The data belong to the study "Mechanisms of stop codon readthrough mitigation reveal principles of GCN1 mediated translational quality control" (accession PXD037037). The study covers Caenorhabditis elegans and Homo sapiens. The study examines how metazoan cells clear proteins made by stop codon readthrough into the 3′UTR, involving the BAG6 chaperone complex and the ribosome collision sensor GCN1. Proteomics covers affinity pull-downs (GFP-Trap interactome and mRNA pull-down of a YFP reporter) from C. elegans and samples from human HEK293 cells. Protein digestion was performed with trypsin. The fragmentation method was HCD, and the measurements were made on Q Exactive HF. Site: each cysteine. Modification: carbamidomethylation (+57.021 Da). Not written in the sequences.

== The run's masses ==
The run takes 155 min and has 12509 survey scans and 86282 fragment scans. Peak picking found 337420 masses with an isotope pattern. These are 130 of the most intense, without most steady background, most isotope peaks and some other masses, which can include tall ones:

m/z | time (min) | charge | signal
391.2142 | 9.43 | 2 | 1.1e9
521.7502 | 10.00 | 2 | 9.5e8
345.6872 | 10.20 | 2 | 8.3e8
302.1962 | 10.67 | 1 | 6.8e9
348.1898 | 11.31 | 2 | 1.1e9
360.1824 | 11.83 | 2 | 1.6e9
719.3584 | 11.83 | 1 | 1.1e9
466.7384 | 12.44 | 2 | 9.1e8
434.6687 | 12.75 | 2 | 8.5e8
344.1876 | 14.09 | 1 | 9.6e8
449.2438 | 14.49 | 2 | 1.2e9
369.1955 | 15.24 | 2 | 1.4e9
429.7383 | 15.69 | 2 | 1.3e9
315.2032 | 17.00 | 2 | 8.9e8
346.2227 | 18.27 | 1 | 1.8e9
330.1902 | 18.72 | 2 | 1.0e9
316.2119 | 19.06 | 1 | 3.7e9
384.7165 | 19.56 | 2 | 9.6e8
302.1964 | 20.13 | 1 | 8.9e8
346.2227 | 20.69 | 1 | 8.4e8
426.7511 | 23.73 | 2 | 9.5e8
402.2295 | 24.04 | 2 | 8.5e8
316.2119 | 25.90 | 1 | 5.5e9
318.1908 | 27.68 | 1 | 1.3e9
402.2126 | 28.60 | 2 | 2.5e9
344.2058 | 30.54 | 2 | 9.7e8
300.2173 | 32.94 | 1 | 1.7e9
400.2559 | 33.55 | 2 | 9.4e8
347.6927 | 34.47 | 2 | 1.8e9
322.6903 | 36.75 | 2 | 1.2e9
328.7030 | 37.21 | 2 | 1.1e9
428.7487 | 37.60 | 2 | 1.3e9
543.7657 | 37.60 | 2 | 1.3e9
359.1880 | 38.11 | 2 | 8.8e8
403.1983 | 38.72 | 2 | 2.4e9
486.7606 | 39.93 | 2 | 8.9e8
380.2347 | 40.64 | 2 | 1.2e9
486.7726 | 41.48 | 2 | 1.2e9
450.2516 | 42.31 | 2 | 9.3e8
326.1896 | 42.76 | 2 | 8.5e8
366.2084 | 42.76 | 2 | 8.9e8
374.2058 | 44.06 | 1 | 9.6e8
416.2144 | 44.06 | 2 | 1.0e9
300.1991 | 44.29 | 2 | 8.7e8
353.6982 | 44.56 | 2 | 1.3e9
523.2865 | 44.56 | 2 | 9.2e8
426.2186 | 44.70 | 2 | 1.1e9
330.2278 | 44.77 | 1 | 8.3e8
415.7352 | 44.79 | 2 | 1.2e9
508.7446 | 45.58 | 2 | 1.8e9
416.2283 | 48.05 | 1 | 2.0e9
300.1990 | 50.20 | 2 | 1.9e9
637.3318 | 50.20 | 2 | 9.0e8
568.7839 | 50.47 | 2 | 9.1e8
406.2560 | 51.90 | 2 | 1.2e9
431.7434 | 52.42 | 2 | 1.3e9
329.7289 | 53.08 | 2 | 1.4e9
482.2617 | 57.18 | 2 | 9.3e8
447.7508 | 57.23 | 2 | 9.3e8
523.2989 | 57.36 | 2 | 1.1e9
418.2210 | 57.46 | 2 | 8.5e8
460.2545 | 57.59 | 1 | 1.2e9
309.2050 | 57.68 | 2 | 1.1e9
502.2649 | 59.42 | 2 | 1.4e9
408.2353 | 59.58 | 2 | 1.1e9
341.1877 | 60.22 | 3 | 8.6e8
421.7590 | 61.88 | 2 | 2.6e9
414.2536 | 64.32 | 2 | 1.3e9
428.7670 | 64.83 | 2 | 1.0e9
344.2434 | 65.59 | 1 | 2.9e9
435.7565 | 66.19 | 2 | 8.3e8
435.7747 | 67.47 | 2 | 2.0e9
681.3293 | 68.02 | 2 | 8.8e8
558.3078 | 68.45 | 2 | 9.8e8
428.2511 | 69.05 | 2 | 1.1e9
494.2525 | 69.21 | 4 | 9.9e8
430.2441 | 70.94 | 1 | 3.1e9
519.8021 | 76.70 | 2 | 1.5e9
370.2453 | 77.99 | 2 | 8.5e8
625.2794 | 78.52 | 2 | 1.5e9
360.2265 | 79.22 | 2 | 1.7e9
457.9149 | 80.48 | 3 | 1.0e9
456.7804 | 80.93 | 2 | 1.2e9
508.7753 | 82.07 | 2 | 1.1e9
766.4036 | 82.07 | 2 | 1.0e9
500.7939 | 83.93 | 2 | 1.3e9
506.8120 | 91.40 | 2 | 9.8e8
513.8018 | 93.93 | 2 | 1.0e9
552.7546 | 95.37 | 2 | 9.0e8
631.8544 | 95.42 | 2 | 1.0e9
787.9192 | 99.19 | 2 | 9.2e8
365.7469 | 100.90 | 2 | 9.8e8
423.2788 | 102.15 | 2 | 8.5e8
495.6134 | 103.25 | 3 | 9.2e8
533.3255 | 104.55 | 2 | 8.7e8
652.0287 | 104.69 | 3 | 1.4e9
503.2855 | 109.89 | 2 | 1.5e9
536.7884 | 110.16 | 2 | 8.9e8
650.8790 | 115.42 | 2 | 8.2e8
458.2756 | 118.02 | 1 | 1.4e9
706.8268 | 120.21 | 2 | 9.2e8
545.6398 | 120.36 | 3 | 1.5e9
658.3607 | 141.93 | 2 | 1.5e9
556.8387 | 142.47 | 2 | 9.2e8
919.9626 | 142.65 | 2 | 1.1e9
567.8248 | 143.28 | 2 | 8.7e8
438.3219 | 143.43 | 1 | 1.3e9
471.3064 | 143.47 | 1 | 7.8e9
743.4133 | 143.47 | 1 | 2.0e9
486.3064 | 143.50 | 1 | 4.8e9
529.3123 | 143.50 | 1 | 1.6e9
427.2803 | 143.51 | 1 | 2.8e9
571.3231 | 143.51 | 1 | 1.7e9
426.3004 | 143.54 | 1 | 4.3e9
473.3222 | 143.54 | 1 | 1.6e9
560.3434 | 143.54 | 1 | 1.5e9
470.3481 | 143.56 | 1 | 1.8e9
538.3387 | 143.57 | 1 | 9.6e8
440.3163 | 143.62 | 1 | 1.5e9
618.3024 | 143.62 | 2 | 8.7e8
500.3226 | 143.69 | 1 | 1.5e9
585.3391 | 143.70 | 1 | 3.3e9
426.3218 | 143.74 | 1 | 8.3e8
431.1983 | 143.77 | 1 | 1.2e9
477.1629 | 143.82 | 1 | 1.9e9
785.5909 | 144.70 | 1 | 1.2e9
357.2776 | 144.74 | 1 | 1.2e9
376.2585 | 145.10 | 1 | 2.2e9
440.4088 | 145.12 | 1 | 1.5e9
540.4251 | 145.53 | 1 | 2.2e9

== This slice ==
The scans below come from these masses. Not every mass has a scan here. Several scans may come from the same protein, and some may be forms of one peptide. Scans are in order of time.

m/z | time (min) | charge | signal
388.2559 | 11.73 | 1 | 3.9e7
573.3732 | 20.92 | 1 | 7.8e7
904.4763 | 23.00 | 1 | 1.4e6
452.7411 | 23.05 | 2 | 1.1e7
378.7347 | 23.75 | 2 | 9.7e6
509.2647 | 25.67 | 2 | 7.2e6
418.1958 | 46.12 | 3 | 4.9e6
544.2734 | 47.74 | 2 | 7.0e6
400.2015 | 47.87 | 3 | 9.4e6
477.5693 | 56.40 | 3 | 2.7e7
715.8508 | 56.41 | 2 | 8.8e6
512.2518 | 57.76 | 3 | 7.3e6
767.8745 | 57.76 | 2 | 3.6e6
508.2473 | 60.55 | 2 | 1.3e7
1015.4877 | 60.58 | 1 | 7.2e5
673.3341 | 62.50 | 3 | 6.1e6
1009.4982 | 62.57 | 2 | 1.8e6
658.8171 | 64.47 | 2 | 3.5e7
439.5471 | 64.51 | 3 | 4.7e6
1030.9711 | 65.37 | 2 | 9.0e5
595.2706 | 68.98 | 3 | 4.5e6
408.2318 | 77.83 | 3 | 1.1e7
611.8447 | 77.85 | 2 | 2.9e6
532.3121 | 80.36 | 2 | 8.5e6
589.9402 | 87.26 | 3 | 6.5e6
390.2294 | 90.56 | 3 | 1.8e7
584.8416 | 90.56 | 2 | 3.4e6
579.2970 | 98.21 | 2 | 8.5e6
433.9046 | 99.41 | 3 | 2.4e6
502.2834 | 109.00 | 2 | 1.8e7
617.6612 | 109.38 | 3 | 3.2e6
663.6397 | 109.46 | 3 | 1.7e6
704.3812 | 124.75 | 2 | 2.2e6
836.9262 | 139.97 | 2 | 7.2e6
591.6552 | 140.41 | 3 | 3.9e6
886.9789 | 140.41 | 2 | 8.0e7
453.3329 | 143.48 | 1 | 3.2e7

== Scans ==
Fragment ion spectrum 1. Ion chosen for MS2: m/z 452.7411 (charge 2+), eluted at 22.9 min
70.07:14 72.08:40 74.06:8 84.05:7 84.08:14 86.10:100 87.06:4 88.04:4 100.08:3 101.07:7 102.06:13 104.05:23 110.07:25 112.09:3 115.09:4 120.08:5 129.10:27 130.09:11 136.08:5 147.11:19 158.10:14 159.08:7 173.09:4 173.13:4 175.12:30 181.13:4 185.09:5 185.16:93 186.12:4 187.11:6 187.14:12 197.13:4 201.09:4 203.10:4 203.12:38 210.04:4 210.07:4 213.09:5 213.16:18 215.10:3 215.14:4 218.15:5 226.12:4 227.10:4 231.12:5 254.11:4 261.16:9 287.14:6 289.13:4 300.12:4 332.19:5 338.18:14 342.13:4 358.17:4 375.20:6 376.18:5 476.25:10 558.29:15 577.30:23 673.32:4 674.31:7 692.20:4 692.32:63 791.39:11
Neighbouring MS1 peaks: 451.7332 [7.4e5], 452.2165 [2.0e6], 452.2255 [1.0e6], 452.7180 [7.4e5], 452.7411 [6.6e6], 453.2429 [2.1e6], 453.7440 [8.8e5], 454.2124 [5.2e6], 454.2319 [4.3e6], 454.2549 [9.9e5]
Interpretation: LVDTTAER (99%)
Protein: Dynein heavy chain, cytoplasmic (dhc-1, Q19020)
Assignments:
72.08,V immonium
74.06,T immonium
84.05,E-H2O immonium
86.10,L/I immonium
88.04,D immonium
102.06,E immonium
112.09,R-NH3 immonium
173.09,internal TA
175.12,y1
185.09,internal TT-H2O
185.16,a2
187.11,internal VD-CO
201.09,internal AE
203.10,internal TT
213.16,b2
215.10,internal VD
287.14,y2-NH3
358.17,y3-NH3
375.20,y3
476.25,y4
577.30,y5
674.31,y6-H2O
692.32,y6
791.39,y7

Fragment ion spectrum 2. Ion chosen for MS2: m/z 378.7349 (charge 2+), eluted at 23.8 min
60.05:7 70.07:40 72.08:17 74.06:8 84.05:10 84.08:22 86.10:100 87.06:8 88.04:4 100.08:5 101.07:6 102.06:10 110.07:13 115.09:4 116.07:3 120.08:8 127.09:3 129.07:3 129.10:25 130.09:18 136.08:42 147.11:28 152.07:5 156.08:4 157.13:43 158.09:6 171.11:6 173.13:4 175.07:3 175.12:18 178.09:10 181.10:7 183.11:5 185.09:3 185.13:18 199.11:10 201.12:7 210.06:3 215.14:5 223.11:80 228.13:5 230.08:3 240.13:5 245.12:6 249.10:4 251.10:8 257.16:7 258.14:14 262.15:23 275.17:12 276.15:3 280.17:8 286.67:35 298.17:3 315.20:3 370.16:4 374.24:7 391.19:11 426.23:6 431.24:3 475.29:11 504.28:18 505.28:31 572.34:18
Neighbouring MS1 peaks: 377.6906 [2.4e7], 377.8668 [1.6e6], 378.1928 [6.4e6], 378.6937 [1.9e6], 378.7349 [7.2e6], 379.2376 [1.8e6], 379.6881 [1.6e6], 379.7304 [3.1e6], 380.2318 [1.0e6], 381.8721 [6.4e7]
Interpretation: LAPTVQK (85%); or other (15%)
Protein: Dynein heavy chain, cytoplasmic (dhc-1, Q19020)
Assignments:
70.07,P immonium
72.08,V immonium
74.06,T immonium
84.05,Q-NH3 immonium
84.08,K-NH3 immonium
86.10,L/I immonium
101.07,Q immonium
129.10,y1-H2O
130.09,y1-NH3
147.11,y1
157.13,a2
171.11,internal PT-CO
173.13,internal TV-CO
181.10,internal PT-H2O
183.11,internal TV-H2O
185.13,b2
199.11,internal PT
201.12,internal TV
228.13,internal VQ
257.16,y2-H2O
258.14,y2-NH3
275.17,y2
280.17,internal PTV-H2O
286.67,y5^2+
298.17,internal PTV
374.24,y3
426.23,internal PTVQ
475.29,y4
572.34,y5

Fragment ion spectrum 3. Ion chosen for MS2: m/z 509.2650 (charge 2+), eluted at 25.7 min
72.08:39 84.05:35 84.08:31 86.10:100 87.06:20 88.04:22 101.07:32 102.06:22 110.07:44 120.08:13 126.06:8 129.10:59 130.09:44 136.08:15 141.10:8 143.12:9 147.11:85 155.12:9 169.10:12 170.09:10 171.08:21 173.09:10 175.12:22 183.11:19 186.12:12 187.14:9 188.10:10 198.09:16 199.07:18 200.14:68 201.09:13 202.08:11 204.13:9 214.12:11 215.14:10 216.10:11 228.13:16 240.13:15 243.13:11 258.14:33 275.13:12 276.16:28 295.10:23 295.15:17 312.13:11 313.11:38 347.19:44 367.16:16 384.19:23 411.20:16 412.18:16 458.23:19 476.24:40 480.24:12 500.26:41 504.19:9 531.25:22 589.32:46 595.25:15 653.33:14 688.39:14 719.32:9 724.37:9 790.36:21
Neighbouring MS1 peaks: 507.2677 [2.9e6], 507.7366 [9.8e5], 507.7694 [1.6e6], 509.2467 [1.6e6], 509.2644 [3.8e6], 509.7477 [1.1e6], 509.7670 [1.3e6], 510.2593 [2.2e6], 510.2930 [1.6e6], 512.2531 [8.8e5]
Interpretation: QSNVIEAEK (99%)
Protein: Dynein heavy chain, cytoplasmic (dhc-1, Q19020)
Assignments:
72.08,V immonium
84.05,E-H2O immonium
84.08,K-NH3 immonium
86.10,L/I immonium
87.06,N immonium
101.07,a1
102.06,E immonium
129.10,y1-H2O
130.09,y1-NH3
147.11,y1
173.09,internal EA-CO
186.12,internal NV-CO
188.10,a2
198.09,b2-H2O
199.07,b2-NH3
201.09,internal EA
202.08,internal SN
214.12,internal NV
215.14,internal IE-CO
216.10,b2
243.13,internal IE
258.14,y2-H2O
276.16,y2
312.13,b3-H2O
313.11,b3-NH3
347.19,y3
411.20,b4-H2O
412.18,b4-NH3
458.23,y4-H2O
476.24,y4
500.26,parent-H2O^2+
589.32,y5
653.33,b6-H2O
688.39,y6
724.37,b7-H2O

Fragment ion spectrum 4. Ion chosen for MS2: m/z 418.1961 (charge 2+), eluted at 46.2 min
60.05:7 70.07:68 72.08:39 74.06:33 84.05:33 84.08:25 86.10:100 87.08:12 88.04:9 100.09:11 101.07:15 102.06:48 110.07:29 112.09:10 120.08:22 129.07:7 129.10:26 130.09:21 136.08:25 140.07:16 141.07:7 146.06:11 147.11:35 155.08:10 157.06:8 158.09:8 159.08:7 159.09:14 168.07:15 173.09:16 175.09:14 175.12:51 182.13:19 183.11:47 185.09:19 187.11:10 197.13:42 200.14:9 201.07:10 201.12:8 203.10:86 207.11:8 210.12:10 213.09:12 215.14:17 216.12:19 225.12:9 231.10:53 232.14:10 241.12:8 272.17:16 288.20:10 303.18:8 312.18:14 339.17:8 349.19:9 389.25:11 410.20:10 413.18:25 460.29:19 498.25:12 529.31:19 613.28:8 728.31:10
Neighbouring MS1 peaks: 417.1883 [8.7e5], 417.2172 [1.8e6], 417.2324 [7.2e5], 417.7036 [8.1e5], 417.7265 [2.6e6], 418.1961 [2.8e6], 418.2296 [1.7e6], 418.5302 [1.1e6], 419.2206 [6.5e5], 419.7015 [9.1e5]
Interpretation: no confident match

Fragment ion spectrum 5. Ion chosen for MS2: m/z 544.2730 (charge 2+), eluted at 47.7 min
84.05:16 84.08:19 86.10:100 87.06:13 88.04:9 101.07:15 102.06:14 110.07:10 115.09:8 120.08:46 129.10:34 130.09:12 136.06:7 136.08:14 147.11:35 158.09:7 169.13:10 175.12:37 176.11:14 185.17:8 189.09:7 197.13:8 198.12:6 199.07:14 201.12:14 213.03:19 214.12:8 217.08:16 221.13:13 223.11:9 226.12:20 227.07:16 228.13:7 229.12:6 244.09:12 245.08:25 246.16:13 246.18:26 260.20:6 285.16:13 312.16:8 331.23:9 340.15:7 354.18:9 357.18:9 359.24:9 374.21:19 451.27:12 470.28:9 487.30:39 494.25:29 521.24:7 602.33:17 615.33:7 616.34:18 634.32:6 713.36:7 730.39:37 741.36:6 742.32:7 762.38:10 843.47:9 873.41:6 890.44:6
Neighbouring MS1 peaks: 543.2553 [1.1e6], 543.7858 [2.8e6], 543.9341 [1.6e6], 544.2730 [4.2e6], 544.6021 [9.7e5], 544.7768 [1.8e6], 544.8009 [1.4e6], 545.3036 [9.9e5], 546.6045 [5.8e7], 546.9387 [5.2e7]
Interpretation: EDINELQAR (99%)
Protein: Dynein heavy chain, cytoplasmic (dhc-1, Q19020)
Assignments:
84.05,E-H2O immonium
86.10,L/I immonium
87.06,N immonium
88.04,D immonium
101.07,Q immonium
102.06,a1
158.09,y1-NH3
175.12,y1
217.08,a2
227.07,b2-H2O
245.08,b2
246.16,y2
340.15,b3-H2O
374.21,y3
470.28,y4-NH3
487.30,y4
616.34,y5
713.36,y6-NH3
730.39,y6
843.47,y7
Probable second peptide in the scan: VPQQLCDVK/2 at m/z 543.79, with y1 147.11, b2 197.13, y2 246.18, y4 521.24, y5 634.32, y6 762.38, y7 890.44

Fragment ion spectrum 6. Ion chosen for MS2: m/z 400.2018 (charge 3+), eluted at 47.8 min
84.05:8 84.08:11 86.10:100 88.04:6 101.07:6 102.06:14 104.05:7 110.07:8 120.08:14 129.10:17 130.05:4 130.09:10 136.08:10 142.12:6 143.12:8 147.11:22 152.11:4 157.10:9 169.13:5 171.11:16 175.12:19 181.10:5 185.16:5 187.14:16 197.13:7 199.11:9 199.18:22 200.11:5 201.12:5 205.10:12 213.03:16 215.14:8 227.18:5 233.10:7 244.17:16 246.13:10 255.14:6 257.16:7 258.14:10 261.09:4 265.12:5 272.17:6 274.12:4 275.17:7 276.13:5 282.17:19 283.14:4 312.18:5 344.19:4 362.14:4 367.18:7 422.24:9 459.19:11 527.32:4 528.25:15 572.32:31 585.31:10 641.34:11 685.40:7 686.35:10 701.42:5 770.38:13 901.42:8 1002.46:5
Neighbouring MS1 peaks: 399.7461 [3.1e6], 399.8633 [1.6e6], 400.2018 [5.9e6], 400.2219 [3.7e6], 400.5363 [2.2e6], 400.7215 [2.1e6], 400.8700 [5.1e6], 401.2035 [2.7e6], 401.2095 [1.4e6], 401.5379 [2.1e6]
Interpretation: VPTMEIESHR (99%)
Protein: Dynein heavy chain, cytoplasmic (dhc-1, Q19020)
Assignments:
84.05,E-H2O immonium
86.10,L/I immonium
102.06,E immonium
104.05,M immonium
110.07,H immonium
169.13,a2
175.12,y1
197.13,b2
200.11,y3^2+
312.18,y2
362.14,internal TME
367.18,y9^3+
459.19,internal PTME
528.25,y4
641.34,y5
770.38,y6
901.42,y7
1002.46,y8

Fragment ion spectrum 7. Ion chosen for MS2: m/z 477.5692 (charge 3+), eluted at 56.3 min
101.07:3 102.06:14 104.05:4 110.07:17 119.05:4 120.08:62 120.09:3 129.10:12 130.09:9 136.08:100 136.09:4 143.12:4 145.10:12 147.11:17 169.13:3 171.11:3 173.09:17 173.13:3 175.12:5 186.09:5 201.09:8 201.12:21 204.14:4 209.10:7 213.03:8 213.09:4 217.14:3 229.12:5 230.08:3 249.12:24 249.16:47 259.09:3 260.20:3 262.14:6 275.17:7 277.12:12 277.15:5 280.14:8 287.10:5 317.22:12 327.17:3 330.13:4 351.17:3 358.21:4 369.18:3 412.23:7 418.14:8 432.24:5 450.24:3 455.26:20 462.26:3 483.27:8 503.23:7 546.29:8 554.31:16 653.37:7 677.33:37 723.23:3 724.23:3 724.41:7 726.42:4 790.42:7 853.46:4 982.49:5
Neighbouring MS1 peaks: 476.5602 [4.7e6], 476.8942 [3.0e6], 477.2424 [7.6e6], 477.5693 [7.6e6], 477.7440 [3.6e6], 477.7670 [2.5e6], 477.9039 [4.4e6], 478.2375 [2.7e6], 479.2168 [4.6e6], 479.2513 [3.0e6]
Interpretation: FETAEEAVAAHAGK (99%)
Protein: RRM domain-containing protein (hrpu-2, G4SPY1)
Assignments:
102.06,E immonium
110.07,H immonium
120.08,F immonium
129.10,y1-H2O
130.09,y1-NH3
147.11,y1
204.14,y2
249.12,a2
275.17,y3
277.12,b2
280.14,internal AAH
330.13,internal AEE
412.23,y4
483.27,y5
554.31,y6
653.37,y7
724.41,y8
853.46,y9
982.49,y10

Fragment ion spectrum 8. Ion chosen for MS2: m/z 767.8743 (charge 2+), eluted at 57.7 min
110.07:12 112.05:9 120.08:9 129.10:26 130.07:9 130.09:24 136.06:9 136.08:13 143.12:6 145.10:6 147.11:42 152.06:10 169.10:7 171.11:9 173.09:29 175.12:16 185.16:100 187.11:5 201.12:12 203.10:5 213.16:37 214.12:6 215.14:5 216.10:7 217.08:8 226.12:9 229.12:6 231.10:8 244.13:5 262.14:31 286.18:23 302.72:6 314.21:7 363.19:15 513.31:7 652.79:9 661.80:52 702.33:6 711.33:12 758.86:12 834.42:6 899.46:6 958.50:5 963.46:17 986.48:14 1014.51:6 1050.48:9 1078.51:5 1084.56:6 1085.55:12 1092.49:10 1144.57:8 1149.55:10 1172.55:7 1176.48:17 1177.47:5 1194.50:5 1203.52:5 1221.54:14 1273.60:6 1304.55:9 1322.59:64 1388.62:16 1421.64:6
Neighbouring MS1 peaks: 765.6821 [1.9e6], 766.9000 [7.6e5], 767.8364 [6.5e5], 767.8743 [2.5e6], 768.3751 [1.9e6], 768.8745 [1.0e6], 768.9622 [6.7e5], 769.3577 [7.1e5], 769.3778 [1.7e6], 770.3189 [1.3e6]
Interpretation: LVTEEEREWTDK (99%)
Protein: Dynein heavy chain, cytoplasmic (dhc-1, Q19020)
Assignments:
129.10,y1-H2O
130.09,y1-NH3
147.11,y1
185.16,a2
201.12,internal VT
203.10,internal TE-CO
213.16,b2
217.08,internal TD
231.10,internal TE
244.13,y2-H2O
262.14,y2
314.21,b3
363.19,y3
652.79,y10-H2O^2+
661.80,y10^2+
702.33,y11-H2O^2+
711.33,y11^2+
758.86,parent-H2O^2+
834.42,y6
963.46,y7
986.48,b8
1092.49,y8
1144.57,a9
1172.55,b9
1203.52,y9-H2O
1221.54,y9
1273.60,b10
1304.55,y10-H2O
1322.59,y10
1388.62,b11
1421.64,y11

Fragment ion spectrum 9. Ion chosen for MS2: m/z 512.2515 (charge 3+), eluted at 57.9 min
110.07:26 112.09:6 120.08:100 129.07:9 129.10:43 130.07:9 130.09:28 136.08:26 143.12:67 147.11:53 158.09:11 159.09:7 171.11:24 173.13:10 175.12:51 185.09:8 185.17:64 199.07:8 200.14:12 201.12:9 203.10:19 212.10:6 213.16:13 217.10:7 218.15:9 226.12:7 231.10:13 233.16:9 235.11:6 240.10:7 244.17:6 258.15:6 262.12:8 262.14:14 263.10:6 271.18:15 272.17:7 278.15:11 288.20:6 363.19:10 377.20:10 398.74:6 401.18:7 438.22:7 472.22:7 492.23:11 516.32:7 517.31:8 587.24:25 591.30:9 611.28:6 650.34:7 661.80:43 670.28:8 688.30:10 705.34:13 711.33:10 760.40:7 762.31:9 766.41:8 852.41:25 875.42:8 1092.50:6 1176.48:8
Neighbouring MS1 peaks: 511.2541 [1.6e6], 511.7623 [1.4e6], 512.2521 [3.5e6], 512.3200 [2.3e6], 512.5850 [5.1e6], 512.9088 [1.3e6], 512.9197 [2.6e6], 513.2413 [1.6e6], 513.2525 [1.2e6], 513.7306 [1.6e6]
The same neutral mass as scan 8, at another charge and at about the same time. The peaks in common include scan 8's b2, y1, y2, y3, y8, y10^2+ and y11^2+.
Interpretation: LVTEEEREWTDK (99%)
Protein: Dynein heavy chain, cytoplasmic (dhc-1, Q19020)
Assignments:
112.09,R-NH3 immonium
129.10,y1-H2O
130.09,y1-NH3
147.11,y1
159.09,W immonium
185.17,a2
213.16,b2
262.14,y2
363.19,y3
611.28,y9^2+
661.80,y10^2+
711.33,y11^2+
1092.50,y8

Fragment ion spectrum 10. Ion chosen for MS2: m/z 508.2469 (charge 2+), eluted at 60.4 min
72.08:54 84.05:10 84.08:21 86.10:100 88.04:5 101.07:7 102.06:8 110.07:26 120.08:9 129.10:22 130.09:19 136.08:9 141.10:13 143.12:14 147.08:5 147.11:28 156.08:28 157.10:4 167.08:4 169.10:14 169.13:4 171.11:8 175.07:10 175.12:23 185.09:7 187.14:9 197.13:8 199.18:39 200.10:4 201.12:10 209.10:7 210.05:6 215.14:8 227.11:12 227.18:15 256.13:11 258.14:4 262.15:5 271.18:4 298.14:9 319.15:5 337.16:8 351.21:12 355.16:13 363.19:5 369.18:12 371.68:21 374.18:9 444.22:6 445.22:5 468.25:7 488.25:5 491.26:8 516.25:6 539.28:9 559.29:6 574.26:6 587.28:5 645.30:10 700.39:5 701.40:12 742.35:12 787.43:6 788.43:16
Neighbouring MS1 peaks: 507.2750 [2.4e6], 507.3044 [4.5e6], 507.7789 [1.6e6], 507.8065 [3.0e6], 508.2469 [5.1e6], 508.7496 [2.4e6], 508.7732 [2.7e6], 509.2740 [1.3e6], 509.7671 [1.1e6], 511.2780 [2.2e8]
Interpretation: SSVPAEAFAH (99%)
Protein: Nuclear RNA export factor 1 (nxf-1, Q9XVS7)
Assignments:
72.08,V immonium
84.05,E-H2O immonium
102.06,E immonium
110.07,H immonium
120.08,F immonium
147.08,a2
156.08,y1
175.07,b2
209.10,y2-H2O
227.11,y2
256.13,b3-H2O
298.14,internal PAE
369.18,internal PAEA
371.68,y7^2+
374.18,y3
445.22,y4
516.25,internal PAEAF
574.26,y5
587.28,internal PAEAFA
645.30,y6
742.35,y7

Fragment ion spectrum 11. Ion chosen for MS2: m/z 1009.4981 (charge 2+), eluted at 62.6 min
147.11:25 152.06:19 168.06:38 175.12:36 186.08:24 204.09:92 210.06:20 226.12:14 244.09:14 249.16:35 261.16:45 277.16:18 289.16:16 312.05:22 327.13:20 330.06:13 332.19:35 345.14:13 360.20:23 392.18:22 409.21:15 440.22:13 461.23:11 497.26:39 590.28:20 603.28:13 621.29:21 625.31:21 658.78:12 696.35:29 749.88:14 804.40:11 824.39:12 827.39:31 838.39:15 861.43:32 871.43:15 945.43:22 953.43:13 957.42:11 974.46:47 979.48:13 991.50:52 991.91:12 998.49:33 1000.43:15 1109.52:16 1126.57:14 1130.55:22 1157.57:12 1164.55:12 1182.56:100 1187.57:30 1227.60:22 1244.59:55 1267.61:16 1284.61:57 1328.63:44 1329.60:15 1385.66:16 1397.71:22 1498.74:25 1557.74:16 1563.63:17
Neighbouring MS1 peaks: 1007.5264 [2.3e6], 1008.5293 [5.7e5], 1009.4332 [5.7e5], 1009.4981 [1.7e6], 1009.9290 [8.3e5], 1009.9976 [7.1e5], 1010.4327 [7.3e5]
Interpretation: LYDQTLGTQHGTIEEANK (99%)
Protein: Small ribosomal subunit protein mS26 (mrps-26, Q95QS3)
Assignments:
147.11,y1
249.16,a2
261.16,y2
277.16,b2
327.13,internal DQT-H2O
332.19,y3
345.14,internal DQT
392.18,b3
461.23,y4
590.28,y5
603.28,b5-H2O
621.29,b5
749.88,y14^2+
804.40,y7
861.43,y8
871.43,y16^2+
998.49,y9
1109.52,y10-NH3
1126.57,y10
1157.57,b10
1227.60,y11
1267.61,y12-NH3
1284.61,y12
1397.71,y13
1498.74,y14
1557.74,b14

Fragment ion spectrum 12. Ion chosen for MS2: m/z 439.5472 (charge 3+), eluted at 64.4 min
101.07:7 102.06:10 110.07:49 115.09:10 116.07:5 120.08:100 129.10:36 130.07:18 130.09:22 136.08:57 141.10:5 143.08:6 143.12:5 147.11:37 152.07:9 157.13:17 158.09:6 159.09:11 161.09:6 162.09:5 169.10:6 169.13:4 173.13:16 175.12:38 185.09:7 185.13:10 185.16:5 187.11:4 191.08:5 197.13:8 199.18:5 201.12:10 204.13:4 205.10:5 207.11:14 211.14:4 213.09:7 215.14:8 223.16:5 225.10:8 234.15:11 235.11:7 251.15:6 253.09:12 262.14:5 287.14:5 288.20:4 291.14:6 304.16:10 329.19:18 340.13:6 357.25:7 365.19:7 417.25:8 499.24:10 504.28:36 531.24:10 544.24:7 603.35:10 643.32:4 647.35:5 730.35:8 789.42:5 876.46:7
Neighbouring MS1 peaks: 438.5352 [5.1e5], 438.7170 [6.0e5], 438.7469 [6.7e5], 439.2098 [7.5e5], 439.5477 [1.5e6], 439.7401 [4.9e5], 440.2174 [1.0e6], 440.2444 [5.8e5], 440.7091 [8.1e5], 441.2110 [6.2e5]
Interpretation: TSDHSWVSLER (99%)
Protein: Dynein heavy chain, cytoplasmic (dhc-1, Q19020)
Assignments:
102.06,E immonium
110.07,H immonium
158.09,y1-NH3
159.09,W immonium
161.09,a2
175.12,y1
287.14,y2-NH3
304.16,y2
340.13,internal SDH
417.25,y3
504.28,y4
603.35,y5
789.42,y6
876.46,y7

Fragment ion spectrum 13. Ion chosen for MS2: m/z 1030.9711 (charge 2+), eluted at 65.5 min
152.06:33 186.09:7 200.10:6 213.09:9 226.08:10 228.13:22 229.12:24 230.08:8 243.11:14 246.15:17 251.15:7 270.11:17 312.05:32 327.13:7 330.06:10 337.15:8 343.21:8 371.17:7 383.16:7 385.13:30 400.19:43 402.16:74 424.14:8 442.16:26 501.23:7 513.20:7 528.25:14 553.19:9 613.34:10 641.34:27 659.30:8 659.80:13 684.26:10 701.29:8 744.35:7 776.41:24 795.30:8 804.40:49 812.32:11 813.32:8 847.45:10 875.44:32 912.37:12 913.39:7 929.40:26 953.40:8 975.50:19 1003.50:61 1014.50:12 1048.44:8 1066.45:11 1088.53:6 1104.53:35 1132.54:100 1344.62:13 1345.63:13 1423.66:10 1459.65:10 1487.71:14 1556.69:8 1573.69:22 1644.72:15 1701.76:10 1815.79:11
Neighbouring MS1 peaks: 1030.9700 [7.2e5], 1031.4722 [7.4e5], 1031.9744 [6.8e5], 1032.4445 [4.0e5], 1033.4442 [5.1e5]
Interpretation: RQDQLYAQEPDNDAGNQV (99%)
Protein: Cell division cycle protein 16 homolog (emb-27, G5EG38)
Assignments:
200.10,internal AQ
213.09,internal PD
228.13,y2-H2O
229.12,y2-NH3
230.08,internal DN
243.11,internal NQ
246.15,y2
327.13,internal PDN
371.17,internal AGNQ
383.16,b3-NH3
400.19,b3
442.16,internal PDND
513.20,internal PDNDA
528.25,b4
613.34,a5
641.34,b5
776.41,a6
804.40,b6
875.44,b7
912.37,y9-NH3
929.40,y9
975.50,a8
1003.50,b8
1132.54,b9
1344.62,b11
1345.63,b11 isotope
1573.69,b13
1644.72,b14
1701.76,b15
1815.79,b16

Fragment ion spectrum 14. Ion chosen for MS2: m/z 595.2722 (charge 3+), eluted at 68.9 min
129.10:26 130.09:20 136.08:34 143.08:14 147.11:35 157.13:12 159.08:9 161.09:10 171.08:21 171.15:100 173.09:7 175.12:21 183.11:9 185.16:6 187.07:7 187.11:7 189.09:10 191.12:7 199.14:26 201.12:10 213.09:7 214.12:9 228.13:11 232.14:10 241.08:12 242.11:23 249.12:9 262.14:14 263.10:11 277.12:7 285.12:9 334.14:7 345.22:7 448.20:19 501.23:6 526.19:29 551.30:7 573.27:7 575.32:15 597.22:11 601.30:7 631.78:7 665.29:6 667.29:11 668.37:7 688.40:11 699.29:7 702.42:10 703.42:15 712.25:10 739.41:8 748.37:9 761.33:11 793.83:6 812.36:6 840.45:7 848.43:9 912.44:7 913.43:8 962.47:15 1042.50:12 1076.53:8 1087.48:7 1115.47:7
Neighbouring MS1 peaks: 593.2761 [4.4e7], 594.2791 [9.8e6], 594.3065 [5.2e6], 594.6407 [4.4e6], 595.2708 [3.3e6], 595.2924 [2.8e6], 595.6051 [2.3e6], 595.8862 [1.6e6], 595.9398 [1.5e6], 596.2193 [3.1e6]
Interpretation: VVSTAFDDHFM(+15.99)QQDK (90%)
Protein: Dynein heavy chain, cytoplasmic (dhc-1, Q19020)
Assignments:
129.10,y1-H2O
130.09,y1-NH3
147.11,y1
171.15,a2
199.14,b2
262.14,y2
501.23,y4-NH3
665.29,y5
667.29,y11-CH4SO^2+
699.29,y11^2+
748.37,y6-CH4SO
812.36,y6
1115.47,y9-CH4SO

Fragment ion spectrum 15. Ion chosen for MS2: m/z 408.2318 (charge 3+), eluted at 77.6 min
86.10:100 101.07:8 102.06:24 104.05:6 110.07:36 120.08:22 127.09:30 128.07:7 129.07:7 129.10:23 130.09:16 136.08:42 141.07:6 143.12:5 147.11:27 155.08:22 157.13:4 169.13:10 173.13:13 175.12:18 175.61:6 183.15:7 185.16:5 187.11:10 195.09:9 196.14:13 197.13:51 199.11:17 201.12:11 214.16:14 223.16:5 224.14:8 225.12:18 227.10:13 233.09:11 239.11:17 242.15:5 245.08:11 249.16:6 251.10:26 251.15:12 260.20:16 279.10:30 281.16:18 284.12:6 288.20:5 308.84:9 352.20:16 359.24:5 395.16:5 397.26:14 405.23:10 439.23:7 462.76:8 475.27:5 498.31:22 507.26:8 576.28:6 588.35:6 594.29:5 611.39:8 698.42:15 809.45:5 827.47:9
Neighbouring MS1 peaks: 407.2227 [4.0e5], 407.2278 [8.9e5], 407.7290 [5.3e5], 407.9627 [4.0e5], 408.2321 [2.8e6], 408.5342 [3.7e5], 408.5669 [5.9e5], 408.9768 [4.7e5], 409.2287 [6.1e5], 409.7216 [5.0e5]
Interpretation: QLGPESLTHLK (99%)
Protein: Transcription factor BTF3 homolog (icd-1, Q18885)
Assignments:
86.10,L/I immonium
101.07,a1
102.06,E immonium
110.07,H immonium
129.10,y1-H2O
130.09,y1-NH3
147.11,y1
214.16,a2
224.14,b2-H2O
225.12,b2-NH3
242.15,b2
260.20,y2
281.16,b3-H2O
284.12,internal GPE
308.84,y8^3+
352.20,internal LTH
397.26,y3
405.23,y7-H2O^2+
439.23,internal SLTH
462.76,y8^2+
498.31,y4
507.26,b5-H2O
594.29,b6-H2O
611.39,y5
698.42,y6
809.45,y7-H2O
827.47,y7

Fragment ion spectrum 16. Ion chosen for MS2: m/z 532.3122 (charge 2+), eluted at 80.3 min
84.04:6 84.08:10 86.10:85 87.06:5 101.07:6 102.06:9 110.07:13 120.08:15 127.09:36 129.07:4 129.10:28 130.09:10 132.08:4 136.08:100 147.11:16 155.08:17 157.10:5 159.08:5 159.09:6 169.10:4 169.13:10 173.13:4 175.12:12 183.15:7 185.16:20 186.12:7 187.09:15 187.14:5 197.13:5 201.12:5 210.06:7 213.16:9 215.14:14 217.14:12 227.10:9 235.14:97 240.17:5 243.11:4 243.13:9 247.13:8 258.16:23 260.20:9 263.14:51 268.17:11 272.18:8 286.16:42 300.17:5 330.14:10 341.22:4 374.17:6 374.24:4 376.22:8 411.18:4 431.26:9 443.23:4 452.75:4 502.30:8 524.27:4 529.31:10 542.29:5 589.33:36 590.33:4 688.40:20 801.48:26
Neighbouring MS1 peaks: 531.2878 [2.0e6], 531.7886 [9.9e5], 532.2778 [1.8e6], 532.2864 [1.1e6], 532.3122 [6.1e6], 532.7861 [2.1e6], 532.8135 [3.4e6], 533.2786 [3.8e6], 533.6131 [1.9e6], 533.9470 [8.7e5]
Interpretation: YVLVSAGNIK (99%)
Protein: Dynein heavy chain, cytoplasmic (dhc-1, Q19020)
Assignments:
84.08,K-NH3 immonium
86.10,L/I immonium
87.06,N immonium
101.07,internal AG-CO
129.07,internal AG
129.10,y1-H2O
130.09,y1-NH3
136.08,Y immonium
147.11,y1
159.08,internal SA
185.16,internal VL-CO
213.16,internal VL
235.14,a2
243.11,internal AGN
260.20,y2
263.14,b2
330.14,internal SAGN
374.24,y3
376.22,b3
431.26,y4
502.30,y5
589.33,y6
688.40,y7
801.48,y8

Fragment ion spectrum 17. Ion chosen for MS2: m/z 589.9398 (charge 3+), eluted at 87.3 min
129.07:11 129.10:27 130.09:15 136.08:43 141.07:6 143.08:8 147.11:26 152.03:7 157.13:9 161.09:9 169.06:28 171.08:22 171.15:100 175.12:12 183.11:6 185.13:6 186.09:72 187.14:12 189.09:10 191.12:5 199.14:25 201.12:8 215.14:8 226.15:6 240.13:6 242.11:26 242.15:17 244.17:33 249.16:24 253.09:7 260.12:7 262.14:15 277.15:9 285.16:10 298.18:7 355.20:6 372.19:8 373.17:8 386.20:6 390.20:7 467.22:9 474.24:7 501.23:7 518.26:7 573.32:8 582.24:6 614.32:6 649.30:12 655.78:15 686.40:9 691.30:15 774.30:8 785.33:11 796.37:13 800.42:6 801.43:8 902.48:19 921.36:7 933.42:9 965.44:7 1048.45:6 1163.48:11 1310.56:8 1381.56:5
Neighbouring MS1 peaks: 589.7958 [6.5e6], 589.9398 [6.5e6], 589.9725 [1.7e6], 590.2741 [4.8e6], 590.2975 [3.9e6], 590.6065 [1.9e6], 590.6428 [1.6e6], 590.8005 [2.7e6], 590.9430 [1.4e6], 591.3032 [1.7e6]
Compared with scan 14, the neutral mass is about 16.00 Da lighter. The peaks in common include scan 14's b2, y1 and y2. Shifted by that mass, divided by the ion's charge: that scan's y5 to 649.30, y6 to 796.37, y11^2+ to 691.30.
Interpretation: VVSTAFDDHFMQQDK (99%)
Protein: Dynein heavy chain, cytoplasmic (dhc-1, Q19020)
Assignments:
129.10,y1-H2O
130.09,y1-NH3
147.11,y1
171.15,a2
199.14,b2
242.11,internal STA-H2O
260.12,internal STA
262.14,y2
372.19,y3-H2O
373.17,y3-NH3
390.20,y3
467.22,y7^2+
501.23,y4-NH3
518.26,y4
582.24,y9^2+
649.30,y5
655.78,y10^2+
691.30,y11^2+
785.33,y13^2+
796.37,y6
933.42,y7
1048.45,y8
1163.48,y9
1310.56,y10

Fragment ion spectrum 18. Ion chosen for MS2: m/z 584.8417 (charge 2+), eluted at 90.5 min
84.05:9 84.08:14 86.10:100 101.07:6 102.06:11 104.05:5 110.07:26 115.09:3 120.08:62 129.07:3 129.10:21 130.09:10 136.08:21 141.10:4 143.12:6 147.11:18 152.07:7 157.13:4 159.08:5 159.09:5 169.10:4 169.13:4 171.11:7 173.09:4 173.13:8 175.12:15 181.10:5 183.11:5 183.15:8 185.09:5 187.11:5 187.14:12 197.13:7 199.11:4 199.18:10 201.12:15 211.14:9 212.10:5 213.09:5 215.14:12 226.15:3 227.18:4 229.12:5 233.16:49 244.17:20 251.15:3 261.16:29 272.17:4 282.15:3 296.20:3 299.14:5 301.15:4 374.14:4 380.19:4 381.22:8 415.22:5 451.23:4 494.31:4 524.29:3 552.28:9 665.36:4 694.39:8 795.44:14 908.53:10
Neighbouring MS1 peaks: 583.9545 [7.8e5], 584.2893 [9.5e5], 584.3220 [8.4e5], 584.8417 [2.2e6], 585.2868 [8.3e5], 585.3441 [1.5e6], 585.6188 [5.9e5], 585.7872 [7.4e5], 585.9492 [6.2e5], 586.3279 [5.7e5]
Interpretation: LFLTAEIHPK (99%)
Protein: Dynein heavy chain, cytoplasmic (dhc-1, Q19020)
Assignments:
84.05,E-H2O immonium
84.08,K-NH3 immonium
86.10,L/I immonium
102.06,E immonium
110.07,H immonium
120.08,F immonium
129.10,y1-H2O
130.09,y1-NH3
147.11,y1
173.09,internal TA
187.14,internal LT-CO
197.13,internal LT-H2O
215.14,internal LT
226.15,y2-H2O
233.16,a2
244.17,y2
251.15,internal IH
261.16,b2
380.19,internal EIH
381.22,y3
415.22,internal LTAE
451.23,internal AEIH
494.31,y4
694.39,y6
795.44,y7
908.53,y8

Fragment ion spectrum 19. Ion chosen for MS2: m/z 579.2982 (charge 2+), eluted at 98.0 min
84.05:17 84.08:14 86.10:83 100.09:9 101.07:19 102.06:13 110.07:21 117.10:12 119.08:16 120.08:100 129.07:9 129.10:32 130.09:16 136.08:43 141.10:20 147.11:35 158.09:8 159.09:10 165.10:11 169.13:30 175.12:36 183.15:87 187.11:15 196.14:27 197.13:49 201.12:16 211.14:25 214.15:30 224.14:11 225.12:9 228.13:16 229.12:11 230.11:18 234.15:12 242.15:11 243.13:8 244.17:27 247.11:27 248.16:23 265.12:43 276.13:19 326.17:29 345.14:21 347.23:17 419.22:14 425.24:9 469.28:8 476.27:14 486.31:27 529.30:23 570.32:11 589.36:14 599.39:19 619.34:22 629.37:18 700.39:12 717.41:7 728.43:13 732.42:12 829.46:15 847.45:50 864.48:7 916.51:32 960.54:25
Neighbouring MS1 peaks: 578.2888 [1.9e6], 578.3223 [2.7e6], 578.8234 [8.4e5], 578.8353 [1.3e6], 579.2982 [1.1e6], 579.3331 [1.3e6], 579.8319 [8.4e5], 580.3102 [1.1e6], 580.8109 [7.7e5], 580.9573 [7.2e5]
Interpretation: EYFQLEVTK with an M+1 precursor (99%)
Protein: Letm1 RBD domain-containing protein (CELE_F30F8.9, Q8I4K3)
Assignments:
84.05,E-H2O immonium
84.08,K-NH3 immonium
86.10,L/I immonium
101.07,Q immonium
102.06,a1
120.08,F immonium
129.10,y1-H2O
130.09,y1-NH3
136.08,Y immonium
147.11,y1
248.16,y2
265.12,a2
347.23,y3
476.27,y4
589.36,y5
700.39,y6-NH3
717.41,y6
847.45,y7-NH3
864.48,y7

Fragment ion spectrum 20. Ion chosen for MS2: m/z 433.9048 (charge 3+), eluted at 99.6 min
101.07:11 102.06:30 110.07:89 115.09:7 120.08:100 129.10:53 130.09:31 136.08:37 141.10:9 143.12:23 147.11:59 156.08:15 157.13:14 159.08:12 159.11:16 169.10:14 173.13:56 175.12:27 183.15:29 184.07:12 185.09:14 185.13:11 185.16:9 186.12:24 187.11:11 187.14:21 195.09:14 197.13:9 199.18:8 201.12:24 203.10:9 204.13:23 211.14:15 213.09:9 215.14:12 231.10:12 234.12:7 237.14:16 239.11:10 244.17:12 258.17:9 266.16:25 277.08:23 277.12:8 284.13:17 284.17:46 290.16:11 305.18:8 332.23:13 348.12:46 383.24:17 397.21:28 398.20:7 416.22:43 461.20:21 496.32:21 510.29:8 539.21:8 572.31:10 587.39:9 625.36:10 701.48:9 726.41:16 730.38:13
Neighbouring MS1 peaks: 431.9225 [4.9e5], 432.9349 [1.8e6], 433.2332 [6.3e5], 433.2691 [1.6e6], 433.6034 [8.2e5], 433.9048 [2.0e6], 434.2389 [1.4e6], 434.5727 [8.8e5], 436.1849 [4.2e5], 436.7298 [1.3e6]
Interpretation: M(+15.99)EALITELVHK (99%)
Protein: Dynein heavy chain, cytoplasmic (dhc-1, Q19020)
Assignments:
102.06,E immonium
110.07,H immonium
129.10,y1-H2O
130.09,y1-NH3
147.11,y1
213.09,b2-CH4SO
266.16,y2-H2O
277.08,b2
284.13,b3-CH4SO
284.17,y2
348.12,b3
383.24,y3
397.21,b4-CH4SO
461.20,b4
496.32,y4
510.29,b5-CH4SO
625.36,y5
726.41,y6

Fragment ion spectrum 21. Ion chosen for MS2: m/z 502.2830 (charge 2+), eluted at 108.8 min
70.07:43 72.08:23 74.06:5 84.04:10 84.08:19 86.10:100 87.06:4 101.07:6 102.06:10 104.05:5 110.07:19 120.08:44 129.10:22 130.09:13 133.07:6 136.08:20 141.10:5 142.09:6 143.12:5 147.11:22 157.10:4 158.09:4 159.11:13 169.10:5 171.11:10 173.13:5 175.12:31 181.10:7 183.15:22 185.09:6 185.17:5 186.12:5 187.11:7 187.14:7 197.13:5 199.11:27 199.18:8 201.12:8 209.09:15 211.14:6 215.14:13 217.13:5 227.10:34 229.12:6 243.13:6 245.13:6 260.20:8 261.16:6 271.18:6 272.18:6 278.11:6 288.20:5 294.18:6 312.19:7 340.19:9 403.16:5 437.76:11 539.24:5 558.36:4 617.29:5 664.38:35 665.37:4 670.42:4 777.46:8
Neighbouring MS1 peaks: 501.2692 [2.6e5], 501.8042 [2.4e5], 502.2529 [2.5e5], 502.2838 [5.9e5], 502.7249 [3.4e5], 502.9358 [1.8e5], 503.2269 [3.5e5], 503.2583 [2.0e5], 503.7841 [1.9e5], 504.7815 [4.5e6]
Interpretation: unassigned

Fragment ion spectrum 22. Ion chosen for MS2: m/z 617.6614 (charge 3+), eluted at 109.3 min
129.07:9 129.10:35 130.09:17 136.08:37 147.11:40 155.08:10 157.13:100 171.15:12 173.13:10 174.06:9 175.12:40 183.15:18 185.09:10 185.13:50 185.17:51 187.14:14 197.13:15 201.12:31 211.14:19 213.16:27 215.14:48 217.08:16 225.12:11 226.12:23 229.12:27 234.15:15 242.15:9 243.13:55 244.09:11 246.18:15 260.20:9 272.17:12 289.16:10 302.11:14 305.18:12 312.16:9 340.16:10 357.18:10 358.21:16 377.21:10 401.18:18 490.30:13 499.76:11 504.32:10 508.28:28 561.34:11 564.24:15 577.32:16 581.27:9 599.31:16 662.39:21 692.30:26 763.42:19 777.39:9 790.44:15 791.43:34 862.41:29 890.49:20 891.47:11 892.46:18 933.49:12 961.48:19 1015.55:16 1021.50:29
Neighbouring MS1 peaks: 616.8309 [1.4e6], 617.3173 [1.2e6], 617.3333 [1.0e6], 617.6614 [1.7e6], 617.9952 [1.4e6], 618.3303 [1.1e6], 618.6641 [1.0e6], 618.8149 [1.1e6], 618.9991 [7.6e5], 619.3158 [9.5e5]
Interpretation: RYEDQIGVVETAITTR (99%)
Protein: Dynein heavy chain, cytoplasmic (dhc-1, Q19020)
Assignments:
136.08,Y immonium
175.12,y1
272.17,y5-H2O^2+
357.18,internal DQI
377.21,y3
490.30,y4
561.34,y5
564.24,b4
662.39,y6
692.30,b5
791.43,y7
862.41,b7
890.49,y8
933.49,a8
961.48,b8

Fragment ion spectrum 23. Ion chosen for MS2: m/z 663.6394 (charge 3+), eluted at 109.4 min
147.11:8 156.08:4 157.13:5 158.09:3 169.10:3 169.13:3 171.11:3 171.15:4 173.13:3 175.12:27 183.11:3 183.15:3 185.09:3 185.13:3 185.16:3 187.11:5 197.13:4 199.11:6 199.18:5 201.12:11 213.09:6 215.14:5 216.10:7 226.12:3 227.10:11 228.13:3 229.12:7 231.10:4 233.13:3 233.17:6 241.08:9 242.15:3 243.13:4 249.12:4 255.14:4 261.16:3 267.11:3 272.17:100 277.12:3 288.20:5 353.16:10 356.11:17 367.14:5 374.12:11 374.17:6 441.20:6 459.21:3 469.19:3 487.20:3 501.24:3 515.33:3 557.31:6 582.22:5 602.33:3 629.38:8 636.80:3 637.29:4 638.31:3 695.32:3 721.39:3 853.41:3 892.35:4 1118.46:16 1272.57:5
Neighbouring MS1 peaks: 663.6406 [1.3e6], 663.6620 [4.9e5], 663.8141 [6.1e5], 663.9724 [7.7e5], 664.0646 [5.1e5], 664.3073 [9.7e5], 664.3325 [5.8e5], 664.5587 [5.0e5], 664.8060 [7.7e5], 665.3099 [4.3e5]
Interpretation: EEDLIPEFYSQHGGDPR (95%)
Protein: RRM domain-containing protein (hrpu-2, G4SPY1)
Assignments:
158.09,y1-NH3
175.12,y1
185.09,internal DP-CO
199.11,internal PE-CO
201.12,internal DL-CO
213.09,internal DP
216.10,internal SQ
227.10,internal PE
229.12,internal DL
231.10,a2
241.08,b2-H2O
249.12,internal EF-CO
255.14,y2-NH3
272.17,y2
277.12,internal EF
353.16,internal SQH
356.11,b3-H2O
367.14,internal HGGD
374.12,b3
374.17,internal PEF
459.21,a4
469.19,b4-H2O
487.20,b4
501.24,y5
638.31,y6
695.32,y12^2+
853.41,y8

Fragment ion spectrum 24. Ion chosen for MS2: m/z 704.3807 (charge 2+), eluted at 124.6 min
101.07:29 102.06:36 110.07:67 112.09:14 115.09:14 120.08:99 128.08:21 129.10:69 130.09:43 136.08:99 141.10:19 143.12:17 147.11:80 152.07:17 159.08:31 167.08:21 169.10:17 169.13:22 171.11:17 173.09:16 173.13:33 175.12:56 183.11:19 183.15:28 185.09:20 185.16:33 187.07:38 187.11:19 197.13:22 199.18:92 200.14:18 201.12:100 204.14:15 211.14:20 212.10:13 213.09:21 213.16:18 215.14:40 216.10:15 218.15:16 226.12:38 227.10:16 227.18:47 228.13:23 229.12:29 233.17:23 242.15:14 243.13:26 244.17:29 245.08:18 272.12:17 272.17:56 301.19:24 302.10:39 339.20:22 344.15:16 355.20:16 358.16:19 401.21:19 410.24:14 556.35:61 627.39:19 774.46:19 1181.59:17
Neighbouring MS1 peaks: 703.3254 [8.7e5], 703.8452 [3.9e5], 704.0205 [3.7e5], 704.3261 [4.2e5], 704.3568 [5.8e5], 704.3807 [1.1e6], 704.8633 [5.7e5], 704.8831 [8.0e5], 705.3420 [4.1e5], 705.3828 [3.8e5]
Interpretation: ILEDYFAPQIAK (99%)
Protein: Long-chain-fatty-acid--CoA ligase (acs-3, O44560)
Assignments:
101.07,Q immonium
102.06,E immonium
120.08,F immonium
129.10,y1-H2O
130.09,y1-NH3
136.08,Y immonium
147.11,y1
199.18,a2
200.14,y2-H2O
201.12,y2-NH3
218.15,y2
227.18,b2
339.20,internal PQI
358.16,internal LED
410.24,internal APQI
556.35,y5
627.39,y6
774.46,y7
1181.59,y10

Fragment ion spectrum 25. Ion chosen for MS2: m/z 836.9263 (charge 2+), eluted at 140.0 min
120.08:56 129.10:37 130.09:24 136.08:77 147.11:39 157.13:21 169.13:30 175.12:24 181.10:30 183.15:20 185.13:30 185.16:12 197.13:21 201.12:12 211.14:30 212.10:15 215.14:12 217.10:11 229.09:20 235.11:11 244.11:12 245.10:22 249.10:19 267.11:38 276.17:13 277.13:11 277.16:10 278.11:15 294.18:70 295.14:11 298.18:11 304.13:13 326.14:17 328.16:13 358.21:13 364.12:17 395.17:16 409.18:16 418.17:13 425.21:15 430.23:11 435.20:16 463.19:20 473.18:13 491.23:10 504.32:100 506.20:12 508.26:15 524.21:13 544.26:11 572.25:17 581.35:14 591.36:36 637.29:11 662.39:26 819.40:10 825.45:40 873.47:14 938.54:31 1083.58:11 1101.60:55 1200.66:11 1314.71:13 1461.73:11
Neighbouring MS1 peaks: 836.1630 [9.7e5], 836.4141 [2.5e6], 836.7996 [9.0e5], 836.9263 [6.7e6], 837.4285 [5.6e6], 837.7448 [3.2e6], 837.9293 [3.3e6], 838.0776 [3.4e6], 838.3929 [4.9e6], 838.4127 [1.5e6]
Interpretation: M(+15.99)PNNVYLYASPLFK (99%)
Protein: Letm1 RBD domain-containing protein (CELE_F30F8.9, Q8I4K3)
Assignments:
120.08,F immonium
129.10,y1-H2O
130.09,y1-NH3
136.08,Y immonium
147.11,y1
181.10,b2-CH4SO
183.15,internal PL-CO
211.14,internal PL
212.10,internal PN
217.10,a2
229.09,internal NN
235.11,internal YA
245.10,b2
276.17,y2-H2O
294.18,y2
295.14,b3-CH4SO
298.18,internal SPL
328.16,internal NNV
358.21,internal PLF
409.18,b4-CH4SO
473.18,b4
491.23,internal NNVY
504.32,y4
508.26,b5-CH4SO
544.26,a5
572.25,b5
591.36,y5
662.39,y6
825.45,y7
938.54,y8
1083.58,y9-H2O
1101.60,y9
1200.66,y10
1314.71,y11

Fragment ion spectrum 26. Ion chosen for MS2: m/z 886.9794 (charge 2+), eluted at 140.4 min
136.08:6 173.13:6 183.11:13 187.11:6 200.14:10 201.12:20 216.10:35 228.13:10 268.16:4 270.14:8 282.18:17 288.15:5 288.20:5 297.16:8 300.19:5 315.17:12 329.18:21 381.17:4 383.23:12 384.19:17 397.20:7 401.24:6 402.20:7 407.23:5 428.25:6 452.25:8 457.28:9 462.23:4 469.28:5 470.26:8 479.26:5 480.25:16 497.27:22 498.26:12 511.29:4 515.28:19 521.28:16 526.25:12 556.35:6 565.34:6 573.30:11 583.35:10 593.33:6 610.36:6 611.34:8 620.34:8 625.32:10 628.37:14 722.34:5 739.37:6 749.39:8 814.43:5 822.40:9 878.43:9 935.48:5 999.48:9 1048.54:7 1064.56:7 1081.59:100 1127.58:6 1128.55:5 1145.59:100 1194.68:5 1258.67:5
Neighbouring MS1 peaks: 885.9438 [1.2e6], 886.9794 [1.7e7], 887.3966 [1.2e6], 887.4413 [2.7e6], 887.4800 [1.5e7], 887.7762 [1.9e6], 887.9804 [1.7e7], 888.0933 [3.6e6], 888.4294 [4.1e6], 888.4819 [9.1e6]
Interpretation: LSVTNIPGIEEVNM(+15.99)IK (99%)
Protein: Transcription factor BTF3 homolog (icd-1, Q18885)
Assignments:
173.13,a2
183.11,b2-H2O
187.11,internal SV
200.14,internal NI-CO
201.12,b2
216.10,internal TN
228.13,internal NI
268.16,internal IPG
270.14,internal SVT-H2O
282.18,b3-H2O
288.15,internal SVT
297.16,internal VTN-H2O
300.19,b3
315.17,internal VTN
329.18,internal TNI
383.23,b4-H2O
401.24,b4
402.20,internal SVTN
407.23,y3
428.25,internal VTNI
457.28,y4-CH4SO
497.27,b5-H2O
498.26,b5-NH3
515.28,b5
521.28,y4
526.25,internal PGIEE
556.35,y5-CH4SO
573.30,y10^2+
610.36,b6-H2O
611.34,b6-NH3
620.34,y5
625.32,internal PGIEEV
628.37,b6
749.39,y6
814.43,y7-CH4SO
878.43,y7
1048.54,y9
1081.59,y10-CH4SO
1127.58,y10-H2O
1128.55,y10-NH3
1145.59,y10
1194.68,y11-CH4SO
1258.67,y11

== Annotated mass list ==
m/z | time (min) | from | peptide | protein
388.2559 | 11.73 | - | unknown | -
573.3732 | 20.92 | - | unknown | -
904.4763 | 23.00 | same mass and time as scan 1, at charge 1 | LVDTTAER | dhc-1
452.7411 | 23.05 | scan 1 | LVDTTAER | dhc-1
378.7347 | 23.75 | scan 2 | LAPTVQK | dhc-1
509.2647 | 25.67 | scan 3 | QSNVIEAEK | dhc-1
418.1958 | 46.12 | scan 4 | unknown | -
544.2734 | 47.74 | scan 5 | EDINELQAR | dhc-1
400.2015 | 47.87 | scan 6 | VPTMEIESHR | dhc-1
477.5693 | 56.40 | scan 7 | FETAEEAVAAHAGK | hrpu-2
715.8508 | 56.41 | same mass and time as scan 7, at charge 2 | FETAEEAVAAHAGK | hrpu-2
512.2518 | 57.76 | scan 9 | LVTEEEREWTDK | dhc-1
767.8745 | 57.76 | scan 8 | LVTEEEREWTDK | dhc-1
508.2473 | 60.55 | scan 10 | SSVPAEAFAH | nxf-1
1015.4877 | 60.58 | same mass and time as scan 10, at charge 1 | SSVPAEAFAH | nxf-1
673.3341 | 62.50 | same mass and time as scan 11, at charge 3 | LYDQTLGTQHGTIEEANK | mrps-26
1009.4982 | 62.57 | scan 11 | LYDQTLGTQHGTIEEANK | mrps-26
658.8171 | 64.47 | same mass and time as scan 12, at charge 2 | TSDHSWVSLER | dhc-1
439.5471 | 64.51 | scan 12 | TSDHSWVSLER | dhc-1
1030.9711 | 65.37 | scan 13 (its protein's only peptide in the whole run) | RQDQLYAQEPDNDAGNQV | emb-27 (rests on one peptide)
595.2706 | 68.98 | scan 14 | VVSTAFDDHFM(+15.99)QQDK | dhc-1
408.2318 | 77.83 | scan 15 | QLGPESLTHLK | icd-1
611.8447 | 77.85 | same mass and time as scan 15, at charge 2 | QLGPESLTHLK | icd-1
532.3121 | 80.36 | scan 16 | YVLVSAGNIK | dhc-1
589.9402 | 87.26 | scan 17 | VVSTAFDDHFMQQDK | dhc-1
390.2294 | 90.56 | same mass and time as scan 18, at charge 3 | LFLTAEIHPK | dhc-1
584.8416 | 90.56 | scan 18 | LFLTAEIHPK | dhc-1
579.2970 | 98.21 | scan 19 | EYFQLEVTK with an M+1 precursor | Letm1 RBD domain-containing protein (Q8I4K3)
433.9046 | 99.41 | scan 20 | M(+15.99)EALITELVHK | dhc-1
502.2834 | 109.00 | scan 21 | unknown | -
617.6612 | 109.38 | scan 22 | RYEDQIGVVETAITTR | dhc-1
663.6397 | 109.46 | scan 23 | EEDLIPEFYSQHGGDPR | hrpu-2
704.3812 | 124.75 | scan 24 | ILEDYFAPQIAK | acs-3
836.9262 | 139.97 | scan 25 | M(+15.99)PNNVYLYASPLFK | Letm1 RBD domain-containing protein (Q8I4K3)
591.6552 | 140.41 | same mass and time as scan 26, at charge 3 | LSVTNIPGIEEVNM(+15.99)IK | icd-1
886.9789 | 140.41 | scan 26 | LSVTNIPGIEEVNM(+15.99)IK | icd-1
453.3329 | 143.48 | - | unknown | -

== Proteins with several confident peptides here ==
- Scans 1, 2, 3, 5, 6, 8, 9, 12, 14, 16, 17, 18, 20 and 22: 12 peptides of Dynein heavy chain, cytoplasmic (dhc-1, Q19020). These scans cover residues 117-125, 174-180, 534-549, 596-604, 1767-1777, 2045-2054, 2494-2503, 2637-2647, 2779-2798, 3957-3971 and 4072-4081 of its 4568 residues.
- Scans 7 and 23: 2 peptides of RRM domain-containing protein (hrpu-2, G4SPY1). These scans cover residues 31-47 and 416-429 of its 676 residues.
- Scans 15 and 26: 2 peptides of Transcription factor BTF3 homolog (icd-1, Q18885). These scans cover residues 53-68 and 111-121 of its 161 residues.
- Scans 19 and 25: 2 peptides of Letm1 RBD domain-containing protein (CELE_F30F8.9, Q8I4K3). These scans cover residues 153-161 and 273-286 of its 288 residues.